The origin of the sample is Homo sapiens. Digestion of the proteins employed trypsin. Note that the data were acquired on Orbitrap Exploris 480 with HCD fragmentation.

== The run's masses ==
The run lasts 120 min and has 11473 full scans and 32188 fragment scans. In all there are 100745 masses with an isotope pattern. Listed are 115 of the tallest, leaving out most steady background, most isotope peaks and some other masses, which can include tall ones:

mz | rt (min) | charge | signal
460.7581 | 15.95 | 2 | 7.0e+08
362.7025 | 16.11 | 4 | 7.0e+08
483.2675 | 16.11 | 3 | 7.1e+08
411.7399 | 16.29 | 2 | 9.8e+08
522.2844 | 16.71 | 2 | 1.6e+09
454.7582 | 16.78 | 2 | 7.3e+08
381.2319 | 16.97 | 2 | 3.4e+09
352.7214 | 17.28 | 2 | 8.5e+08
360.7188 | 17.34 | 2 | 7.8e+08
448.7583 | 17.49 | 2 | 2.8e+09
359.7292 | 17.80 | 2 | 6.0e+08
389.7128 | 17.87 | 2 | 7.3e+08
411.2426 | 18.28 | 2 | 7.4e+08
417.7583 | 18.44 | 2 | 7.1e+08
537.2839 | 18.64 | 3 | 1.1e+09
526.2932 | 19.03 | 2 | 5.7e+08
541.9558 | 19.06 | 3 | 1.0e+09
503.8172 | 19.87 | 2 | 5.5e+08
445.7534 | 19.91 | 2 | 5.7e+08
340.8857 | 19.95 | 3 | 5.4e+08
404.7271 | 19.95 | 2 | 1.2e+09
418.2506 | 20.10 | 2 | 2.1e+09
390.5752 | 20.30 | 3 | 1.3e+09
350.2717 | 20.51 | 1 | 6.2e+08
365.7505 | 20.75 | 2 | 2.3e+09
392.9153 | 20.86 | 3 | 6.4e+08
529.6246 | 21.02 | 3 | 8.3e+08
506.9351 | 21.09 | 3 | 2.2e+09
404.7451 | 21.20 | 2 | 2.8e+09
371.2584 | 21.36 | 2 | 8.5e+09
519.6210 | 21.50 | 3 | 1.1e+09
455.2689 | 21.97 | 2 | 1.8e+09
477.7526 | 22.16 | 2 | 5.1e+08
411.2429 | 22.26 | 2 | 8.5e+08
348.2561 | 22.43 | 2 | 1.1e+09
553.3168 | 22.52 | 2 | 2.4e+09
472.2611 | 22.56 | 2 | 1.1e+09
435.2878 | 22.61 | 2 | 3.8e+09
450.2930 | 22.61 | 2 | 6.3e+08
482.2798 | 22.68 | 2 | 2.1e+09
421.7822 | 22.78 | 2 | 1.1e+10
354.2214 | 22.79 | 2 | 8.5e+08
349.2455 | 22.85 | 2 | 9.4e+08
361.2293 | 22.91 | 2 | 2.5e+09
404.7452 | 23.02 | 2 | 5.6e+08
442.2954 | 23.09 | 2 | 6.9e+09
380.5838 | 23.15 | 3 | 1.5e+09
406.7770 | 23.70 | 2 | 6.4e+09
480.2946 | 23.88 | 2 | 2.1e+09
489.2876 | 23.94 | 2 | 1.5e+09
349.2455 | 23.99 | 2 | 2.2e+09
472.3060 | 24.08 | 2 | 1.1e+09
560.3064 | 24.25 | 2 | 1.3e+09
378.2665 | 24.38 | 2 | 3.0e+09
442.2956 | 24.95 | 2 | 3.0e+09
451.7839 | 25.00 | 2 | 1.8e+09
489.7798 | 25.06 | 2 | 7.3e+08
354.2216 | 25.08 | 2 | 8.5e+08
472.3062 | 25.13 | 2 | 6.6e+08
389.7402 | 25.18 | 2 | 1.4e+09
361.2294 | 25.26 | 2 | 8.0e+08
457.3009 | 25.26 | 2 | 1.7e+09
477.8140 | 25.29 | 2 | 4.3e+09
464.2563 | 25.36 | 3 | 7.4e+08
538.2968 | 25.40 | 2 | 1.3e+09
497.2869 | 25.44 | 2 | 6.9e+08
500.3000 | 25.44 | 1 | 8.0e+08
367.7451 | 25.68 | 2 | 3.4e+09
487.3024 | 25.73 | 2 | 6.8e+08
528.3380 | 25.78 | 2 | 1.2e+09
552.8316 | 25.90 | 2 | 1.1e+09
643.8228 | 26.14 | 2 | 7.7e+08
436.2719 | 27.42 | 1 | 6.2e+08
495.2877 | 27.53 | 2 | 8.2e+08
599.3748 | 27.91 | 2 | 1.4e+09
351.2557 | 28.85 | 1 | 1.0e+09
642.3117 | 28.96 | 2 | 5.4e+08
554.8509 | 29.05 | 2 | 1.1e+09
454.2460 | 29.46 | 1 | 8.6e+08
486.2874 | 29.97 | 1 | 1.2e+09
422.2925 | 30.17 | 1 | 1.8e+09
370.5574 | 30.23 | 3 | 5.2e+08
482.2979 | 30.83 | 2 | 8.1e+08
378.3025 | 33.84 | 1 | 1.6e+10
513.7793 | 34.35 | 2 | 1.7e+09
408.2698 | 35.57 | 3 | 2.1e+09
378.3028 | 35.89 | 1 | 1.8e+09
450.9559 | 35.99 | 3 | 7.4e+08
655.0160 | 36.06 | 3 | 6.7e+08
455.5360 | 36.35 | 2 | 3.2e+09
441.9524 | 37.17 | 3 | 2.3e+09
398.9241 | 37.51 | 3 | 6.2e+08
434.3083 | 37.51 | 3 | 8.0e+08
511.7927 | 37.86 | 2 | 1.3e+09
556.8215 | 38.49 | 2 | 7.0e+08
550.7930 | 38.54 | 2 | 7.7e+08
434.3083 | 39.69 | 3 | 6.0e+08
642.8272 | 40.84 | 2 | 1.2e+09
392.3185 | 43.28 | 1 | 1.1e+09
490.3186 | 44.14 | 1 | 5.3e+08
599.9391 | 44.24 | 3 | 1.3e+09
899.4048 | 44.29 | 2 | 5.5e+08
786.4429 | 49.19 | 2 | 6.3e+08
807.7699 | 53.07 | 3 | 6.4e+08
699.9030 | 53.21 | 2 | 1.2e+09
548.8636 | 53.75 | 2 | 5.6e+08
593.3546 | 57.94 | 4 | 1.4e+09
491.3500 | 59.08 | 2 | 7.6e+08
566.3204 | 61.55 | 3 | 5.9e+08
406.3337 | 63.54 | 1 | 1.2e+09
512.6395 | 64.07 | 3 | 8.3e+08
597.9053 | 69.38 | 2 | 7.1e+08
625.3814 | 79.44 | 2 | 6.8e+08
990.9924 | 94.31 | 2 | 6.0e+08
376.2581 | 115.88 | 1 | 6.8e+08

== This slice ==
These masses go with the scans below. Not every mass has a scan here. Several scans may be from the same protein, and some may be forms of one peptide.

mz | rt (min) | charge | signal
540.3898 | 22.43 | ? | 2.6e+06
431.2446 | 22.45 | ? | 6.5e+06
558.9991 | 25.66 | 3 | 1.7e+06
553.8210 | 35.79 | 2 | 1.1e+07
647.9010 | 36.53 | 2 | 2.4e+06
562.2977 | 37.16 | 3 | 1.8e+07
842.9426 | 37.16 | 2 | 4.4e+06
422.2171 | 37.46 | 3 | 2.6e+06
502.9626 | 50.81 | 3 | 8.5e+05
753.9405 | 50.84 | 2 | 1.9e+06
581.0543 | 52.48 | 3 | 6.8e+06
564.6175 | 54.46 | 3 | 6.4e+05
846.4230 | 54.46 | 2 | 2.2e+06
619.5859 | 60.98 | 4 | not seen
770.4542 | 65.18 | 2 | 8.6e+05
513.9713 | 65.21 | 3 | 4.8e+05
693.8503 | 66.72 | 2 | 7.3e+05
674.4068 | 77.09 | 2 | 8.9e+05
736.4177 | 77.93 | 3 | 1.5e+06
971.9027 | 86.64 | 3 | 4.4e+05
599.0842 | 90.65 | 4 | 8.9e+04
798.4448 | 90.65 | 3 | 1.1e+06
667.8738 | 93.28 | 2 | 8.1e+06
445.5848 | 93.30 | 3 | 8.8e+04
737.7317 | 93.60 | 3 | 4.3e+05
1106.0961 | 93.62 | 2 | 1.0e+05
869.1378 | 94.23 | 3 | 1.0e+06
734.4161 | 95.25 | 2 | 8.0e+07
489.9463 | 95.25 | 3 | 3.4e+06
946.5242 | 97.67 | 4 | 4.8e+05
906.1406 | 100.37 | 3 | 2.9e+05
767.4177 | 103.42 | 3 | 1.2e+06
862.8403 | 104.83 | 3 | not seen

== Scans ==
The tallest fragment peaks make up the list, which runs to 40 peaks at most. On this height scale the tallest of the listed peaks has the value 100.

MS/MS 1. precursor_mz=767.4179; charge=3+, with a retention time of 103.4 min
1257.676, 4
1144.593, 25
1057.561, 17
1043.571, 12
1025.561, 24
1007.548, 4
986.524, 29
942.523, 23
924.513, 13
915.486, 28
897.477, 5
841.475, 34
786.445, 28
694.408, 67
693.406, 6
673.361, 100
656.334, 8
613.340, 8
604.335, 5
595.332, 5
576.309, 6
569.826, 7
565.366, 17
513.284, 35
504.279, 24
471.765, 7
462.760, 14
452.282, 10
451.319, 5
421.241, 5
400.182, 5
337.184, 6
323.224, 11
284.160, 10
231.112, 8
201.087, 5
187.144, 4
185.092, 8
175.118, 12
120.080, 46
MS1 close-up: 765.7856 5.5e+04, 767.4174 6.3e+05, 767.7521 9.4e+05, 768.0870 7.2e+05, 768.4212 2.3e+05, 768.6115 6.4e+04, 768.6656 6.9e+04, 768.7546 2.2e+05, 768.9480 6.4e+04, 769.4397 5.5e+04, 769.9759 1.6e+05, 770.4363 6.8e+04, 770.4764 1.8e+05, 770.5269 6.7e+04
Leading candidate: [TMTpro]-FLEFTTLSAAELPGSSAVR
Chance of being right: 99%
Peaks accounted for: y1 (175.118), y6 (576.309), y7 (673.361), y7++ (337.184), y8 (786.445), y9 (915.486), y10 (986.524), y11 (1057.561), y12 (1144.593), y13 (1257.676), b1 (452.282), b2 (565.366), b3 (694.408), b4 (841.475), b5 (942.523), b6 (1043.571), y7-NH3 (656.334), y9-H2O (897.477), b5-H2O (924.513), b6-H2O (1025.561), internal AE (201.087), internal PGSSA (400.182), imm. F (120.080)

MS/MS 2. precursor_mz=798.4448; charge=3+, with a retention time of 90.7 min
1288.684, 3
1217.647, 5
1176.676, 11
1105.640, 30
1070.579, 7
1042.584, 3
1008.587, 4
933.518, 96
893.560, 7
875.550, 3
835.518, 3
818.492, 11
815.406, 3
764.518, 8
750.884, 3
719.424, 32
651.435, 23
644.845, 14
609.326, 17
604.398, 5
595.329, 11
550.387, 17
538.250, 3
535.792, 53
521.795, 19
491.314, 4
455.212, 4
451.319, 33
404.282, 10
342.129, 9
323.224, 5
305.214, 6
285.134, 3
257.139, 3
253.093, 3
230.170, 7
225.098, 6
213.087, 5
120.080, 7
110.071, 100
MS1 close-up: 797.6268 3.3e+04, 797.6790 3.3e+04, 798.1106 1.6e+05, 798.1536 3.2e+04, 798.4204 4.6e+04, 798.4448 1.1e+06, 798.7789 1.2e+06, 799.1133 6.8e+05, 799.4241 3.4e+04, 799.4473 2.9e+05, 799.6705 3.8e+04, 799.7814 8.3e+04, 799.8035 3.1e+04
Leading candidate: [TMTpro]-VSLDVN[Deamidated]HFAPDELTVK[TMTpro]
Chance of being right: 99%
Peaks accounted for: y1 (451.319), y2 (550.387), y3 (651.435), y4 (764.518), y5 (893.560), y6 (1008.587), y7 (1105.640), y8 (1176.676), b1 (404.282), b2 (491.314), b3 (604.398), b4 (719.424), b5 (818.492), b6 (933.518), b7 (1070.579), b7++ (535.792), b8 (1217.647), b8++ (609.326), b9 (1288.684), b9++ (644.845), b11++ (750.884), b12++ (815.406), y5-H2O (875.550), a7 (1042.584), internal PD (213.087), internal N[Deamidated]H-CO (225.098), internal N[Deamidated]H (253.093), internal HF-CO (257.139), internal HF (285.134), internal PDE (342.129), internal PDEL (455.212), imm. H (110.071), imm. F (120.080), whole tag (305.214)

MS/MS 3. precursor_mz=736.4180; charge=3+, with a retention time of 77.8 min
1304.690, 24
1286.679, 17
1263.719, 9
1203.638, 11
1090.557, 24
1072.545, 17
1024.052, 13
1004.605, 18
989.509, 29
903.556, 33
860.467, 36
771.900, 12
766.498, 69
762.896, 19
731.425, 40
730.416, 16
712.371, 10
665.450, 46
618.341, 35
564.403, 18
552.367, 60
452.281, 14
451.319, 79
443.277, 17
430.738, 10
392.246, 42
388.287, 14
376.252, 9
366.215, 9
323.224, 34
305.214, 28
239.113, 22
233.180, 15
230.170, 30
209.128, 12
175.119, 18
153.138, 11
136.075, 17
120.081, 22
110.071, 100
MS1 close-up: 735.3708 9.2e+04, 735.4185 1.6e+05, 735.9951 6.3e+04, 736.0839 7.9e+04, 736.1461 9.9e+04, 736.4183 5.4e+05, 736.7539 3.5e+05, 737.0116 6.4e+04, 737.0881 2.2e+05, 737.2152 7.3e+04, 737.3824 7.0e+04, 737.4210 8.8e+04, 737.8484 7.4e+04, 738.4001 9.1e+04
Leading candidate: [TMTpro]-SPELEETLTHTITK[TMTpro]
Chance of being right: 99%
Peaks accounted for: y1 (451.319), y2 (552.367), y3 (665.450), y4 (766.498), y5 (903.556), y5++ (452.281), y6 (1004.605), b1 (392.246), b3 (618.341), b4 (731.425), b5 (860.467), b6 (989.509), b7 (1090.557), b8 (1203.638), b9 (1304.690), b11++ (771.900), y5-H2O++ (443.277), b7-H2O (1072.545), b9-H2O (1286.679), b10-H2O++ (712.371), b11-H2O++ (762.896), parent-H2O+++ (730.416), internal TH (239.113), imm. H (110.071), whole tag (305.214)

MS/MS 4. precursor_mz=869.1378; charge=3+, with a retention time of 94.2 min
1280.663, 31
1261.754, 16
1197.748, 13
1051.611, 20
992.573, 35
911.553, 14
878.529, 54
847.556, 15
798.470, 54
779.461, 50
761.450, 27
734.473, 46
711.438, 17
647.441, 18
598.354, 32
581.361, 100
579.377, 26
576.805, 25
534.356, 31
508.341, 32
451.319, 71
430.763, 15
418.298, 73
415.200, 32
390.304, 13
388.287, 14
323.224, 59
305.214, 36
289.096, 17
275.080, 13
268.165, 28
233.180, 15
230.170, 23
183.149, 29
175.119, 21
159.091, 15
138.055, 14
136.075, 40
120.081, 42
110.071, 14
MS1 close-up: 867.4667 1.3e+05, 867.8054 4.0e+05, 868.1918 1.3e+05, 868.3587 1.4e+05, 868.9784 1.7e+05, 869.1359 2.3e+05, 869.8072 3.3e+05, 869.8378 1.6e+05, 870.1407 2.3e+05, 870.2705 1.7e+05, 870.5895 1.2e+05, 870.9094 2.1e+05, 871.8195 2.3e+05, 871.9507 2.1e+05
Leading candidate: [TMTpro]-IYPTVNC[Carbamidomethyl]QPLGM[Oxidation]ISLM[Oxidation]K[TMTpro]
Chance of being right: 99%
Peaks accounted for: y1 (451.319), y2 (598.354), y3 (711.438), y4 (798.470), y5 (911.553), b1 (418.298), b2 (581.361), b4 (779.461), b5 (878.529), b6 (992.573), b8 (1280.663), y2-CH4SO (534.356), y3-CH4SO (647.441), y4-CH4SO (734.473), y5-CH4SO (847.556), y7-CH4SO (1051.611), y9-CH4SO (1261.754), b4-H2O (761.450), a1 (390.304), internal PLG (268.165), internal NC[Carbamidomethyl] (275.080), internal C[Carbamidomethyl]Q (289.096), internal PLGM[Oxidation] (415.200), imm. Y (136.075), whole tag (305.214)

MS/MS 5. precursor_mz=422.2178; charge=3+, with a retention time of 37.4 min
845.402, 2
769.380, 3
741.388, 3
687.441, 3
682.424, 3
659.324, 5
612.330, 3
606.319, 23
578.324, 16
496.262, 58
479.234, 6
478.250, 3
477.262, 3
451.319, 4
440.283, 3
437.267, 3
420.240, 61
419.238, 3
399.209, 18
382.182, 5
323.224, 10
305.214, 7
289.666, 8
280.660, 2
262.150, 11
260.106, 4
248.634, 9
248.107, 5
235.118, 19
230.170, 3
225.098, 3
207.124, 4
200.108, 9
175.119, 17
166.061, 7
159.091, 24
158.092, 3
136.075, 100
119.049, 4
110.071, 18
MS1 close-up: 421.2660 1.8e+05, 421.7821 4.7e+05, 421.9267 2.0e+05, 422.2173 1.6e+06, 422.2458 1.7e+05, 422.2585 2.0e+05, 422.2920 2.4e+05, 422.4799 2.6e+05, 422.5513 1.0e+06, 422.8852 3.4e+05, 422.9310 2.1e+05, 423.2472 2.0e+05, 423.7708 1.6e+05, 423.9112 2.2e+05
Leading candidate: [TMTpro]-DWYPHSR
Chance of being right: 99%
Peaks accounted for: y1 (175.119), y2 (262.150), y3 (399.209), y3++ (200.108), y4 (496.262), y4++ (248.634), y5 (659.324), y6 (845.402), b1 (420.240), b2 (606.319), b3 (769.380), y1-NH3 (158.092), y3-NH3 (382.182), y4-H2O (478.250), y4-NH3 (479.234), a2 (578.324), a3 (741.388), internal PH-CO (207.124), internal HS (225.098), internal PH (235.118), imm. H (110.071), imm. Y (136.075), imm. W (159.091), whole tag (305.214)

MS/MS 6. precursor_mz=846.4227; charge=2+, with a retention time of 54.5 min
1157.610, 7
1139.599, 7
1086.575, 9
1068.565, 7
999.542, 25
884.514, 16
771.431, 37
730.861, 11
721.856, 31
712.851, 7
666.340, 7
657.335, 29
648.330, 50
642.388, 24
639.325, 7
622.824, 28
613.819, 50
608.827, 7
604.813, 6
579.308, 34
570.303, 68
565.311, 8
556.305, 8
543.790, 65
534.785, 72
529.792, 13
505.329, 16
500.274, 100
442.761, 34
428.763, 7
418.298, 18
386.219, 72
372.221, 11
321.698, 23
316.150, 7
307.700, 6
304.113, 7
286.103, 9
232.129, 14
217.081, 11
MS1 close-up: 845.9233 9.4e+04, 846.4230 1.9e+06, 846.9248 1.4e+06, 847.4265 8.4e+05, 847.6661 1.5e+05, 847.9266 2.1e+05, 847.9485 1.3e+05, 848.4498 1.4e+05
Leading candidate: [TMTpro]-ISHELDSASSEVN
Chance of being right: 99%
Peaks accounted for: y2 (232.129), b1 (418.298), b2 (505.329), b3 (642.388), b4 (771.431), b5 (884.514), b6 (999.542), b6++ (500.274), b7 (1086.575), b7++ (543.790), b8 (1157.610), b8++ (579.308), b9++ (622.824), b10++ (666.340), b11++ (730.861), b7-H2O (1068.565), b7-H2O++ (534.785), b8-H2O (1139.599), b8-H2O++ (570.303), b9-H2O++ (613.819), b10-H2O++ (657.335), b11-H2O++ (721.856), internal SE (217.081), internal SSE-H2O (286.103), internal SSE (304.113), internal LDS (316.150)

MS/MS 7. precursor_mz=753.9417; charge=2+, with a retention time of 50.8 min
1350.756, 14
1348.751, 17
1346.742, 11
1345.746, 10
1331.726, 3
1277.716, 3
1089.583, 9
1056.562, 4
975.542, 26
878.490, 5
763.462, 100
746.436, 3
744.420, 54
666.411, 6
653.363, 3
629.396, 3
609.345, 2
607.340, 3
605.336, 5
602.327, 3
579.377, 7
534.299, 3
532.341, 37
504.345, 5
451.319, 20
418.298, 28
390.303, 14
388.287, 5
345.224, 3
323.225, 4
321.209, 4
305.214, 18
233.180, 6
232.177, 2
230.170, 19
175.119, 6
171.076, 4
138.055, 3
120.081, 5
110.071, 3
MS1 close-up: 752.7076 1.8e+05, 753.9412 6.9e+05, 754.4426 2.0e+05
Leading candidate: [TMTpro]-LNPDPSQK[TMTpro]
Chance of being right: 99%
Peaks accounted for: y1 (451.319), y2 (579.377), y3 (666.411), y4 (763.462), y5 (878.490), y6 (975.542), y7 (1089.583), b1 (418.298), b2 (532.341), b3 (629.396), b4 (744.420), b7 (1056.562), y4-NH3 (746.436), a1 (390.303), a2 (504.345), whole tag (305.214)

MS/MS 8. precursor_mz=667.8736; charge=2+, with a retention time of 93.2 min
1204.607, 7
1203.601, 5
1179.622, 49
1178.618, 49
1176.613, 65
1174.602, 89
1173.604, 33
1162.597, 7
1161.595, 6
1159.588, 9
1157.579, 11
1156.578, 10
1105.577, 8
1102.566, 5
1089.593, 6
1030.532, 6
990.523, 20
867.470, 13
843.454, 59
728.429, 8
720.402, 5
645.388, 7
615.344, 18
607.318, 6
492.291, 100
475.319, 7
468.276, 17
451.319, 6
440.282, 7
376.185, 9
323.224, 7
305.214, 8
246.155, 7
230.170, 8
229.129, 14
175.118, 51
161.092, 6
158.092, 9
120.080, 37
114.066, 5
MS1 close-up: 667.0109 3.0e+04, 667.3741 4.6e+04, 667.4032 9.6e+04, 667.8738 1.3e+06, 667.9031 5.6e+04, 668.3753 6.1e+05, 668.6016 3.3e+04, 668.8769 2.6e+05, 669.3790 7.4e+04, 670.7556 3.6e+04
Leading candidate: [TMTpro]-YFIDFVAR
Chance of being right: 99%
Peaks accounted for: y1 (175.118), y2 (246.155), y4 (492.291), y5 (607.318), y6 (720.402), y7 (867.470), b1 (468.276), b2 (615.344), b3 (728.429), b4 (843.454), b5 (990.523), b6 (1089.593), y1-NH3 (158.092), y2-NH3 (229.129), a1 (440.282), internal FID (376.185), imm. F (120.080), whole tag (305.214)

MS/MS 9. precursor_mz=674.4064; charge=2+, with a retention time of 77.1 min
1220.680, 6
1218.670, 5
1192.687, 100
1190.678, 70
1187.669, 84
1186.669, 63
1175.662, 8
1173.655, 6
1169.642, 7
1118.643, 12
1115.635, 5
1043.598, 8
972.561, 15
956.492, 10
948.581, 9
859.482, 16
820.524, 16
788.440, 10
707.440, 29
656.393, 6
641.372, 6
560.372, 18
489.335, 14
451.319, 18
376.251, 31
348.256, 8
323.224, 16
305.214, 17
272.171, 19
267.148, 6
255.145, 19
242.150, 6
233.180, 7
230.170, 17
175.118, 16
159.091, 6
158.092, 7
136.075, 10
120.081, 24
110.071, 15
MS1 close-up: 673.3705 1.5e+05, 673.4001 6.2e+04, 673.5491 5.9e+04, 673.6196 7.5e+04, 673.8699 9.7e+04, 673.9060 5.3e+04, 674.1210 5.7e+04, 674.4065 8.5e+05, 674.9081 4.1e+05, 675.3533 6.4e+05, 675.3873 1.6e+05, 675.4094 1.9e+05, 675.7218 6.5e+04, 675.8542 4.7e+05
Leading candidate: [TMTpro]-AIAFLQQPR
Chance of being right: 99%
Peaks accounted for: y1 (175.118), y2 (272.171), y5 (641.372), y6 (788.440), y7 (859.482), y8 (972.561), b1 (376.251), b2 (489.335), b3 (560.372), b4 (707.440), b5 (820.524), b6 (948.581), y1-NH3 (158.092), y2-NH3 (255.145), a1 (348.256), imm. F (120.081), whole tag (305.214)

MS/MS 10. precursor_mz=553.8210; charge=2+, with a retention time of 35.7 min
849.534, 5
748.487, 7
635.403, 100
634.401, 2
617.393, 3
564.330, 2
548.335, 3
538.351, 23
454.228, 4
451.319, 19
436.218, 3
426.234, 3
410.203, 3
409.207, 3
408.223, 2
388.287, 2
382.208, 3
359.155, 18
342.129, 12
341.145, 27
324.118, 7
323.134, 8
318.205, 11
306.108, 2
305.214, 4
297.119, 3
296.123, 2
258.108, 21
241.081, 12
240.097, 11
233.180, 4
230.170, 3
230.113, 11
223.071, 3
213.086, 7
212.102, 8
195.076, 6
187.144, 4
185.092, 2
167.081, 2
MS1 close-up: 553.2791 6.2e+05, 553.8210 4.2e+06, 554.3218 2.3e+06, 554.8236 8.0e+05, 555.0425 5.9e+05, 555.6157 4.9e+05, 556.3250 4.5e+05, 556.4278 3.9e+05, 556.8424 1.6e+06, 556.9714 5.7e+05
Leading candidate: QETLPSK[TMTpro]
Chance of being right: 99%
Peaks accounted for: y1 (451.319), y2 (538.351), y3 (635.403), y4 (748.487), y5 (849.534), b2 (258.108), b3 (359.155), y3-H2O (617.393), b2-H2O (240.097), b2-NH3 (241.081), b3-H2O (341.145), b3-NH3 (342.129), b4-H2O (454.228), a2 (230.113), internal PS-H2O (167.081), internal PS (185.092), whole tag (305.214)

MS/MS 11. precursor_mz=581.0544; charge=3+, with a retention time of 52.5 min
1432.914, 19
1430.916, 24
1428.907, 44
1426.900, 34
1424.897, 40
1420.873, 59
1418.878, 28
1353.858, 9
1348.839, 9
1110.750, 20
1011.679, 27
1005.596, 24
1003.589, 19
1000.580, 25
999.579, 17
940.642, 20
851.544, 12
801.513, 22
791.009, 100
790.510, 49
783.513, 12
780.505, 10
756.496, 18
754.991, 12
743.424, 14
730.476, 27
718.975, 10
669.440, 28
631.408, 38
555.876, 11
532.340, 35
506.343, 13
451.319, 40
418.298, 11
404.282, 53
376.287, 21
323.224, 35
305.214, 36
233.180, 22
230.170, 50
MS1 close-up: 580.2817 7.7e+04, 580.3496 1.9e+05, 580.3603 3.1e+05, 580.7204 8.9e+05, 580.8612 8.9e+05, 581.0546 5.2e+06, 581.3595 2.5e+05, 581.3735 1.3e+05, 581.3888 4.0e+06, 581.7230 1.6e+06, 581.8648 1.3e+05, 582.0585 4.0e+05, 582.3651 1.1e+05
Leading candidate: [TMTpro]-VQVVAGK[TMTpro]K[TMTpro]
Chance of being right: 99%
Peaks accounted for: y1 (451.319), y3 (940.642), y4 (1011.679), y4++ (506.343), y5 (1110.750), y5++ (555.876), y7++ (669.440), b1 (404.282), b2 (532.340), b3 (631.408), b4 (730.476), b5 (801.513), a1 (376.287), whole tag (305.214)

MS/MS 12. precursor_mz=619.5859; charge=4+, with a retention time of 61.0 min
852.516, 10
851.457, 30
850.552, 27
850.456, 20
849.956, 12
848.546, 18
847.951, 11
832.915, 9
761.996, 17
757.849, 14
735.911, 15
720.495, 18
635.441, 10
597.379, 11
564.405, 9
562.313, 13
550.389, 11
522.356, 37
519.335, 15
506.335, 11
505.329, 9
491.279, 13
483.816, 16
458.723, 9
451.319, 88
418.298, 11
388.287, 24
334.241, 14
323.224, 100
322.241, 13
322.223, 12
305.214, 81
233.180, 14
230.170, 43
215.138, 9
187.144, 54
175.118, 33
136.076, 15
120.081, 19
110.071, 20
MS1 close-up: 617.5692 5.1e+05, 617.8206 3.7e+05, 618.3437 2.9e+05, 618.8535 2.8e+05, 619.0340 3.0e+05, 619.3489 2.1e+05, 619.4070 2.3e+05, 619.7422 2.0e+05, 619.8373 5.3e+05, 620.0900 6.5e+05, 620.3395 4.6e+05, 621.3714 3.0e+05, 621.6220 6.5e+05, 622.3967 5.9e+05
Leading candidate: no reliable match

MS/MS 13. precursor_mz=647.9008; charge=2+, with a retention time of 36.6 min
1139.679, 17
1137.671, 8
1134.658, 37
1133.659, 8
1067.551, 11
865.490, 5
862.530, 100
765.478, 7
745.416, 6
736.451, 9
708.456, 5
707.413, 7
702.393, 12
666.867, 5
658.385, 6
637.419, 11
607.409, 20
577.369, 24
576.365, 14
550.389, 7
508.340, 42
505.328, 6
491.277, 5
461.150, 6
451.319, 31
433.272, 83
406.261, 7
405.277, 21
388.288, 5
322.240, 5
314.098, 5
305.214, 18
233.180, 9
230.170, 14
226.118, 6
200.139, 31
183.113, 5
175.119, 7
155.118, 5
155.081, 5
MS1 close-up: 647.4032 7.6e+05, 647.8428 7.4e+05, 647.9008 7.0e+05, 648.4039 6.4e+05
Leading candidate: [TMTpro]-QPGASVK[TMTpro]
Chance of being right: 99%
Peaks accounted for: y1 (451.319), y2 (550.389), y3 (637.419), y4 (708.456), y5 (765.478), y6 (862.530), b1 (433.272), b4 (658.385), b5 (745.416), a1 (405.277), internal PG (155.081), internal PGA (226.118), whole tag (305.214)

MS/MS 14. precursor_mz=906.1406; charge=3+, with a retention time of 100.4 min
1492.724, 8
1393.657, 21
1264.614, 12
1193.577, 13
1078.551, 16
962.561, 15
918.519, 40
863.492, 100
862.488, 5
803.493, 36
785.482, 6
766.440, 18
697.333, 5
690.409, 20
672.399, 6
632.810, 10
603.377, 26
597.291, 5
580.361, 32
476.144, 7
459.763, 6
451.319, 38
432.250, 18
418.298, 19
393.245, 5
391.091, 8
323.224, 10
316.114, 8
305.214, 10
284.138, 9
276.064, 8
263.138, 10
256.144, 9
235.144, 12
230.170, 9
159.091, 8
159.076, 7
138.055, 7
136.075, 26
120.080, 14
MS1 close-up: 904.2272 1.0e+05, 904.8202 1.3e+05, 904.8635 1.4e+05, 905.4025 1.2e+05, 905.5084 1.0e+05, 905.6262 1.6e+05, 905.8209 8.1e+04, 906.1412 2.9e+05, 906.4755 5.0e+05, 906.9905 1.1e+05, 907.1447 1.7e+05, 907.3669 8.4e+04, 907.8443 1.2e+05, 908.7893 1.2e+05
Leading candidate: [TMTpro]-LGQSLDC[Carbamidomethyl]N[Deamidated]AEVYVVPWEK[TMTpro]
Chance of being right: 99%
Peaks accounted for: y1 (451.319), y2 (580.361), y3 (766.440), y4 (863.492), y4++ (432.250), y5 (962.561), b1 (418.298), b3 (603.377), b4 (690.409), b5 (803.493), b6 (918.519), b7 (1078.551), b8 (1193.577), b9 (1264.614), b10 (1393.657), b11 (1492.724), b4-H2O (672.399), b5-H2O (785.482), internal VY-CO (235.144), internal PW-CO (256.144), internal VY (263.138), internal DC[Carbamidomethyl] (276.064), internal PW (284.138), internal N[Deamidated]AE (316.114), internal DC[Carbamidomethyl]N[Deamidated] (391.091), internal C[Carbamidomethyl]N[Deamidated]AE (476.144), imm. Y (136.075), imm. W (159.091), whole tag (305.214)

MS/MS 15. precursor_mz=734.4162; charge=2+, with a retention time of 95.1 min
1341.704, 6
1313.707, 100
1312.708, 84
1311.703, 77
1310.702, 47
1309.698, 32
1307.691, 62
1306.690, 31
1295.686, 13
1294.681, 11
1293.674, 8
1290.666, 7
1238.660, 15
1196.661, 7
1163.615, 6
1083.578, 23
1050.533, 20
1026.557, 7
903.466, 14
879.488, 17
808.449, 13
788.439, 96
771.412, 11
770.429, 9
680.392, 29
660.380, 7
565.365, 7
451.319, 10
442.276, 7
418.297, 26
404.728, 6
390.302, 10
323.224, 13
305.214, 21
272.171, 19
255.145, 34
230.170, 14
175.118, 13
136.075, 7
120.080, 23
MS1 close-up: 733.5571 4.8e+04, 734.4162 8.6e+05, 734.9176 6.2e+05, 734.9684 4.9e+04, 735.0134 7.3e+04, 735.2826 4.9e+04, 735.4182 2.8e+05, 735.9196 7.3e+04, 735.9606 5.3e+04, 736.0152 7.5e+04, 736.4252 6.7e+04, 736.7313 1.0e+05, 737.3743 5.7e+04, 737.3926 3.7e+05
Leading candidate: [TMTpro]-LFDQAFGLPR
Chance of being right: 99%
Peaks accounted for: y1 (175.118), y2 (272.171), y4 (442.276), y6 (660.380), y7 (788.439), y8 (903.466), y9 (1050.533), b1 (418.297), b2 (565.365), b3 (680.392), b4 (808.449), b5 (879.488), b6 (1026.557), b7 (1083.578), b8 (1196.661), y2-NH3 (255.145), y7-NH3 (771.412), a1 (390.302), imm. F (120.080), whole tag (305.214)

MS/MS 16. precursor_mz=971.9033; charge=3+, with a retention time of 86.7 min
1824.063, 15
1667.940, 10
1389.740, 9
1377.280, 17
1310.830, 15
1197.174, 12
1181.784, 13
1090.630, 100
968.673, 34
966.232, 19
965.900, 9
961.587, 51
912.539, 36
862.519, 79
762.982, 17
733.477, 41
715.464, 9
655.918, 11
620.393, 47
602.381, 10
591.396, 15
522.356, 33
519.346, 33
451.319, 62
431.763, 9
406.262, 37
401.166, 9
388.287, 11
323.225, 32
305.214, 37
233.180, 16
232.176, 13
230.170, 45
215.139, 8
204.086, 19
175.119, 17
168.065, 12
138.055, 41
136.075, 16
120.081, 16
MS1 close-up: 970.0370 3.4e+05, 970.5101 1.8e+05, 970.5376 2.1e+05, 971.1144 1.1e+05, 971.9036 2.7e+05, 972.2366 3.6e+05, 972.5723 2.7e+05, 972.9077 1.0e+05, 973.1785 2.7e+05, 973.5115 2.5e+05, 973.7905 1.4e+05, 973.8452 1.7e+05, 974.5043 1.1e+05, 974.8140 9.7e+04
Leading candidate: none found

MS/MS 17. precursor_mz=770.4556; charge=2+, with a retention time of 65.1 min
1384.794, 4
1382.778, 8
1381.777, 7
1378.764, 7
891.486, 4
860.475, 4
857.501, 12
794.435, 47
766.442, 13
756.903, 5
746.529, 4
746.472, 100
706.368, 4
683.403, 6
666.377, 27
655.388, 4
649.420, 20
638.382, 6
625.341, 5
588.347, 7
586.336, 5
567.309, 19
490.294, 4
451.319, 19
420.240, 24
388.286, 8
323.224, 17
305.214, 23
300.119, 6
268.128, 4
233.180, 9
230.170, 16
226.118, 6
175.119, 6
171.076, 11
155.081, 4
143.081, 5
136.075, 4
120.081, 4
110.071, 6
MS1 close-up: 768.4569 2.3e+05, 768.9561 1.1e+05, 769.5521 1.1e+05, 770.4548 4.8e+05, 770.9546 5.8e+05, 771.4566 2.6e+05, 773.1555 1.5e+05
Leading candidate: [TMTpro]-DFVQPPTK[TMTpro]
Chance of being right: 99%
Peaks accounted for: y1 (451.319), y3 (649.420), y4 (746.472), b1 (420.240), b2 (567.309), b3 (666.377), b4 (794.435), b5 (891.486), y5-NH3 (857.501), a3 (638.382), a4 (766.442), internal QP (226.118), imm. F (120.081), whole tag (305.214)

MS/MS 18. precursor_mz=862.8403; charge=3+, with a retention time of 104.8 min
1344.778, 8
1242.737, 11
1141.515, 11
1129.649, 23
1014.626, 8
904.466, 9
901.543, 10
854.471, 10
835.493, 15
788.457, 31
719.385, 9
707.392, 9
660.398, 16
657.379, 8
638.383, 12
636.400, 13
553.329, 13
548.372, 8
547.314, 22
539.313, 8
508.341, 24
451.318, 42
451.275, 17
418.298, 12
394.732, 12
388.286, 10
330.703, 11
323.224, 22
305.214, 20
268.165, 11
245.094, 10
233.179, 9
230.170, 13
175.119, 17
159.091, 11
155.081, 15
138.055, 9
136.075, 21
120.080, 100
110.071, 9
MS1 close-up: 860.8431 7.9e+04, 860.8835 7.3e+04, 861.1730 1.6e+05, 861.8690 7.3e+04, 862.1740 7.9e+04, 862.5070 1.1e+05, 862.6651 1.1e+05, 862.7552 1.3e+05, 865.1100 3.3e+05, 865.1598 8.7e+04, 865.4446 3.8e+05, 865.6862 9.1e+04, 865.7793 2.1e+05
Leading candidate: [TMTpro]-GANIQLLDLPGIIEGAAQGK[TMTpro]
Chance of being right: 99%
Peaks accounted for: y1 (451.318), y2 (508.341), y3 (636.400), y6 (835.493), y8++ (539.313), y11 (1344.778), b3 (547.314), b4 (660.398), b5 (788.457), b6 (901.543), b7 (1014.626), b8 (1129.649), b9 (1242.737), internal LPG (268.165), whole tag (305.214)

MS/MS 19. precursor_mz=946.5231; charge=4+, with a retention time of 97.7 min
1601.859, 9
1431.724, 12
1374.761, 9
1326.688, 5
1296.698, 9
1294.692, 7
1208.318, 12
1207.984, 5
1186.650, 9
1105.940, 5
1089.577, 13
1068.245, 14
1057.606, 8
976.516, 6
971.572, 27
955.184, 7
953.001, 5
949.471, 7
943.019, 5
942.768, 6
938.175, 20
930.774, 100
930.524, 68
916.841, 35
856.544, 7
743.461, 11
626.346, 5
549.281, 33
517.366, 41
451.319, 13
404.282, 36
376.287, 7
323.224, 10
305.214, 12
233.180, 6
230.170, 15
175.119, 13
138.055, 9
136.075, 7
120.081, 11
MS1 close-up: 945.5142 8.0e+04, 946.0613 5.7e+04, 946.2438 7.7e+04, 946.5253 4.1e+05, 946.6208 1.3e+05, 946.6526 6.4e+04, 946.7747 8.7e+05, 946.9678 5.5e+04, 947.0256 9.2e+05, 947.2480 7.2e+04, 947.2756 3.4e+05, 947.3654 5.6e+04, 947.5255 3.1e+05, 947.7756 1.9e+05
Leading candidate: [TMTpro]-VIPELN[Deamidated]GK[TMTpro]LTGM[Oxidation]AFRVPTANVSVVDLTC[Carbamidomethyl]R
Chance of being right: 90%
Peaks accounted for: y1 (175.119), y4 (549.281), y8 (949.471), y13 (1431.724), y17++ (953.001), y23+++ (938.175), y24+++ (976.516), y27+++ (1089.577), b1 (404.282), b2 (517.366), b4 (743.461), b5 (856.544), b6 (971.572), a1 (376.287), parent-CH4SO++++ (930.524), imm. F (120.081), whole tag (305.214), parent-CH4SO++++ isotope (930.774)

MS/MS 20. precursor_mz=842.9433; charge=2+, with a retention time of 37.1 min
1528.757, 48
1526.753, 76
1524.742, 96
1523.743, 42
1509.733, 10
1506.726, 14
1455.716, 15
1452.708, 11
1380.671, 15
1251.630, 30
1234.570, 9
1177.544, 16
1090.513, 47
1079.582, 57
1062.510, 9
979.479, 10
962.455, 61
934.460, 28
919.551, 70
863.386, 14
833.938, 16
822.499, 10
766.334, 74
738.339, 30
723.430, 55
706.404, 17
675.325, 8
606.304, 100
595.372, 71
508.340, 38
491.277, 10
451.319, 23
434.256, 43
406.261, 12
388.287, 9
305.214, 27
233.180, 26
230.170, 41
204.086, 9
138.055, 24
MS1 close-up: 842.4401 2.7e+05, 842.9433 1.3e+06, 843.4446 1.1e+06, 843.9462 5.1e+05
Leading candidate: [TMTpro]-EGDC[Carbamidomethyl]PVQSGK[TMTpro]
Chance of being right: 99%
Peaks accounted for: y1 (451.319), y2 (508.340), y3 (595.372), y4 (723.430), y5 (822.499), y6 (919.551), y7 (1079.582), y9 (1251.630), b1 (434.256), b2 (491.277), b3 (606.304), b4 (766.334), b5 (863.386), b6 (962.455), b7 (1090.513), b8 (1177.544), b9 (1234.570), y4-NH3 (706.404), a1 (406.261), a4 (738.339), a6 (934.460), parent-H2O++ (833.938), whole tag (305.214)

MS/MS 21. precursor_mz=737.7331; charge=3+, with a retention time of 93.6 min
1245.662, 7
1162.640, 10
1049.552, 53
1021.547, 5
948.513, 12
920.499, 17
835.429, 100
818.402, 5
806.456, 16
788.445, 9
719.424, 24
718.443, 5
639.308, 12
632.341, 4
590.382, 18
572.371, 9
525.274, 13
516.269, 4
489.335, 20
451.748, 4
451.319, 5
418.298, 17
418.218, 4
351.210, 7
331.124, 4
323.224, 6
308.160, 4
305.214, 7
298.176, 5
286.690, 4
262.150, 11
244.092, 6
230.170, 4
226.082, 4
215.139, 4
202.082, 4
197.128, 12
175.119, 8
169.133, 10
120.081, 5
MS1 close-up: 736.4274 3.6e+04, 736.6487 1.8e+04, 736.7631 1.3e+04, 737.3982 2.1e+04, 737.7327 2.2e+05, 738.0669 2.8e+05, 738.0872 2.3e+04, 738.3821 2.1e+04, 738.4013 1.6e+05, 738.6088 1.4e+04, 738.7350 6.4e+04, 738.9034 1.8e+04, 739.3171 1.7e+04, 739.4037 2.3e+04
Leading candidate: [TMTpro]-LATQ[Deamidated]SNEITIPVTFESR
Chance of being right: 95%
Peaks accounted for: y1 (175.119), y2 (262.150), y5 (639.308), y7 (835.429), y7++ (418.218), y8 (948.513), b1 (418.298), b2 (489.335), b3 (590.382), b4 (719.424), b5 (806.456), b6 (920.499), y7-NH3 (818.402), b3-H2O (572.371), b5-H2O (788.445), b9-H2O (1245.662), internal PV-CO (169.133), internal PV (197.128), internal SN (202.082), internal IT (215.139), internal NE-H2O (226.082), internal NE (244.092), internal PVT (298.176), internal Q[Deamidated]SN (331.124), imm. F (120.081), whole tag (305.214)

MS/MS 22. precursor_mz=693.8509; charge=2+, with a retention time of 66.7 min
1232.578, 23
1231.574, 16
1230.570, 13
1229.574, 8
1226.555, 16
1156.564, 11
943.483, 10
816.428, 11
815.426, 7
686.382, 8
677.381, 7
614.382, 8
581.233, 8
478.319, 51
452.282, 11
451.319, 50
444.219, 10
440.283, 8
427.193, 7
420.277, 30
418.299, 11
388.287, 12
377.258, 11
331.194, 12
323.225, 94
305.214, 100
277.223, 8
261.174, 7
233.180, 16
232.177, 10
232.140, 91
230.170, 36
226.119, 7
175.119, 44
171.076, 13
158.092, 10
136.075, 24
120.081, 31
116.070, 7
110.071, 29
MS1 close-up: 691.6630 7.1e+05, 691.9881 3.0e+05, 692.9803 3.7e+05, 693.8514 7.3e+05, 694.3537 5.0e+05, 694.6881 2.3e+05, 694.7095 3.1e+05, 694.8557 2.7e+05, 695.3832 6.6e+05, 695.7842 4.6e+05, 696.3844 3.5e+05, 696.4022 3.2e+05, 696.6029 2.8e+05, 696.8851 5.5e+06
Leading candidate: [TMTpro]-FSFEQPDGR
Chance of being right: 99%
Peaks accounted for: y1 (175.119), y2 (232.140), y4 (444.219), b1 (452.282), b3 (686.382), b4 (815.426), b5 (943.483), y1-NH3 (158.092), y4-NH3 (427.193), imm. F (120.081), whole tag (305.214)

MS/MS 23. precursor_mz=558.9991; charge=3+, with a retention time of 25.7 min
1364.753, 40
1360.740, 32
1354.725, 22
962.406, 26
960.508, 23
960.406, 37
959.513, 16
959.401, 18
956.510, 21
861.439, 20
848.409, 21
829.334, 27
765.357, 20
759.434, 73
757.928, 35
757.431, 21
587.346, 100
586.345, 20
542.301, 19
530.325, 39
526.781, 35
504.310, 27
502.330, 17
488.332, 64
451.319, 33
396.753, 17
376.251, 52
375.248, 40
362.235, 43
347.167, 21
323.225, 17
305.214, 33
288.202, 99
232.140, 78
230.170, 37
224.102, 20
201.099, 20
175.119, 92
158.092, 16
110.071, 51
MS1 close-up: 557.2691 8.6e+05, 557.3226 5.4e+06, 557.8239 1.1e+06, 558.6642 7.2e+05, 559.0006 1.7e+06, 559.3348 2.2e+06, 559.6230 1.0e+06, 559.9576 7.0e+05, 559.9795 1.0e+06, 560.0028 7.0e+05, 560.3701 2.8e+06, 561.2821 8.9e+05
Leading candidate: none found

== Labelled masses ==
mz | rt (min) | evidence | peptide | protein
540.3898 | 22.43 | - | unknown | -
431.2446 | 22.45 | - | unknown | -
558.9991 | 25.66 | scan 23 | unknown | -
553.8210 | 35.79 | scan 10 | QETLPSK[TMTpro] | SPP1
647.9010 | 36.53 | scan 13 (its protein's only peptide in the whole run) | [TMTpro]-QPGASVK[TMTpro] | IGHV7-81 (rests on one peptide)
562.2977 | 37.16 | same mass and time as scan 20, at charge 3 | [TMTpro]-EGDC[Carbamidomethyl]PVQSGK[TMTpro] | KNG1
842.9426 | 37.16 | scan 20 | [TMTpro]-EGDC[Carbamidomethyl]PVQSGK[TMTpro] | KNG1
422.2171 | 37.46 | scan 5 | [TMTpro]-DWYPHSR | HSPB1
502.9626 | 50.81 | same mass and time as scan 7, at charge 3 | [TMTpro]-LNPDPSQK[TMTpro] | SPP1
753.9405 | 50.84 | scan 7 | [TMTpro]-LNPDPSQK[TMTpro] | SPP1
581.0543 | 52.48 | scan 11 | [TMTpro]-VQVVAGK[TMTpro]K[TMTpro] | KNG1
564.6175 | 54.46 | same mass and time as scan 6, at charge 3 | [TMTpro]-ISHELDSASSEVN | SPP1
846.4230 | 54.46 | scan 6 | [TMTpro]-ISHELDSASSEVN | SPP1
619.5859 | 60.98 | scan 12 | unknown | -
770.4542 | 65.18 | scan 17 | [TMTpro]-DFVQPPTK[TMTpro] | KNG1
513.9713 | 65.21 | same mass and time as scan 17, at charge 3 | [TMTpro]-DFVQPPTK[TMTpro] | KNG1
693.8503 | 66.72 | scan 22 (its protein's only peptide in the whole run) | [TMTpro]-FSFEQPDGR | CASP1 (rests on one peptide)
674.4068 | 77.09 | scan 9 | [TMTpro]-AIAFLQQPR | GART
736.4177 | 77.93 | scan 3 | [TMTpro]-SPELEETLTHTITK[TMTpro] | KNG1
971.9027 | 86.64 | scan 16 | unknown | -
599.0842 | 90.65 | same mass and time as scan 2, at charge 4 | [TMTpro]-VSLDVN[Deamidated]HFAPDELTVK[TMTpro] | HSPB1
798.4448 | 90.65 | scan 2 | [TMTpro]-VSLDVN[Deamidated]HFAPDELTVK[TMTpro] | HSPB1
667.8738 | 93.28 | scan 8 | [TMTpro]-YFIDFVAR | KNG1
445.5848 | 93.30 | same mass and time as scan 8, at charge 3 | [TMTpro]-YFIDFVAR | KNG1
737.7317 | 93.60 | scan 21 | [TMTpro]-LATQ[Deamidated]SNEITIPVTFESR | HSPB1
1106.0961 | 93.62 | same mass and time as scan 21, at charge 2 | [TMTpro]-LATQ[Deamidated]SNEITIPVTFESR | HSPB1
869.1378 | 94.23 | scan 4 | [TMTpro]-IYPTVNC[Carbamidomethyl]QPLGM[Oxidation]ISLM[Oxidation]K[TMTpro] | KNG1
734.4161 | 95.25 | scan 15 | [TMTpro]-LFDQAFGLPR | HSPB1
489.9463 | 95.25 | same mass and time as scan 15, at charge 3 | [TMTpro]-LFDQAFGLPR | HSPB1
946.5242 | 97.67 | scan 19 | [TMTpro]-VIPELN[Deamidated]GK[TMTpro]LTGM[Oxidation]AFRVPTANVSVVDLTC[Carbamidomethyl]R | GAPDH
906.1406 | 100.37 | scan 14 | [TMTpro]-LGQSLDC[Carbamidomethyl]N[Deamidated]AEVYVVPWEK[TMTpro] | KNG1
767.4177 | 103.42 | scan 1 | [TMTpro]-FLEFTTLSAAELPGSSAVR | RFTN1
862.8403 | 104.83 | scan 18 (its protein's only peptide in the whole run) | [TMTpro]-GANIQLLDLPGIIEGAAQGK[TMTpro] | DRG2 (rests on one peptide)

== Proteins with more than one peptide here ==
- Scans 2, 5, 15 and 21: 4 peptides of Heat shock protein beta-1 (HSPB1, P04792). These scans cover residues 21-37, 97-112 and 172-188 of its 205 residues.
- Scans 3, 4, 8, 11, 14, 17 and 20: 7 peptides of Kininogen-1 (KNG1, P01042). These scans cover residues 80-89, 255-262, 275-288, 309-324, 345-362 and 364-380 of its 644 residues.
- Scans 6, 7 and 10: 3 peptides of Osteopontin (SPP1, P10451). These scans cover residues 44-51, 71-77 and 302-314 of its 314 residues.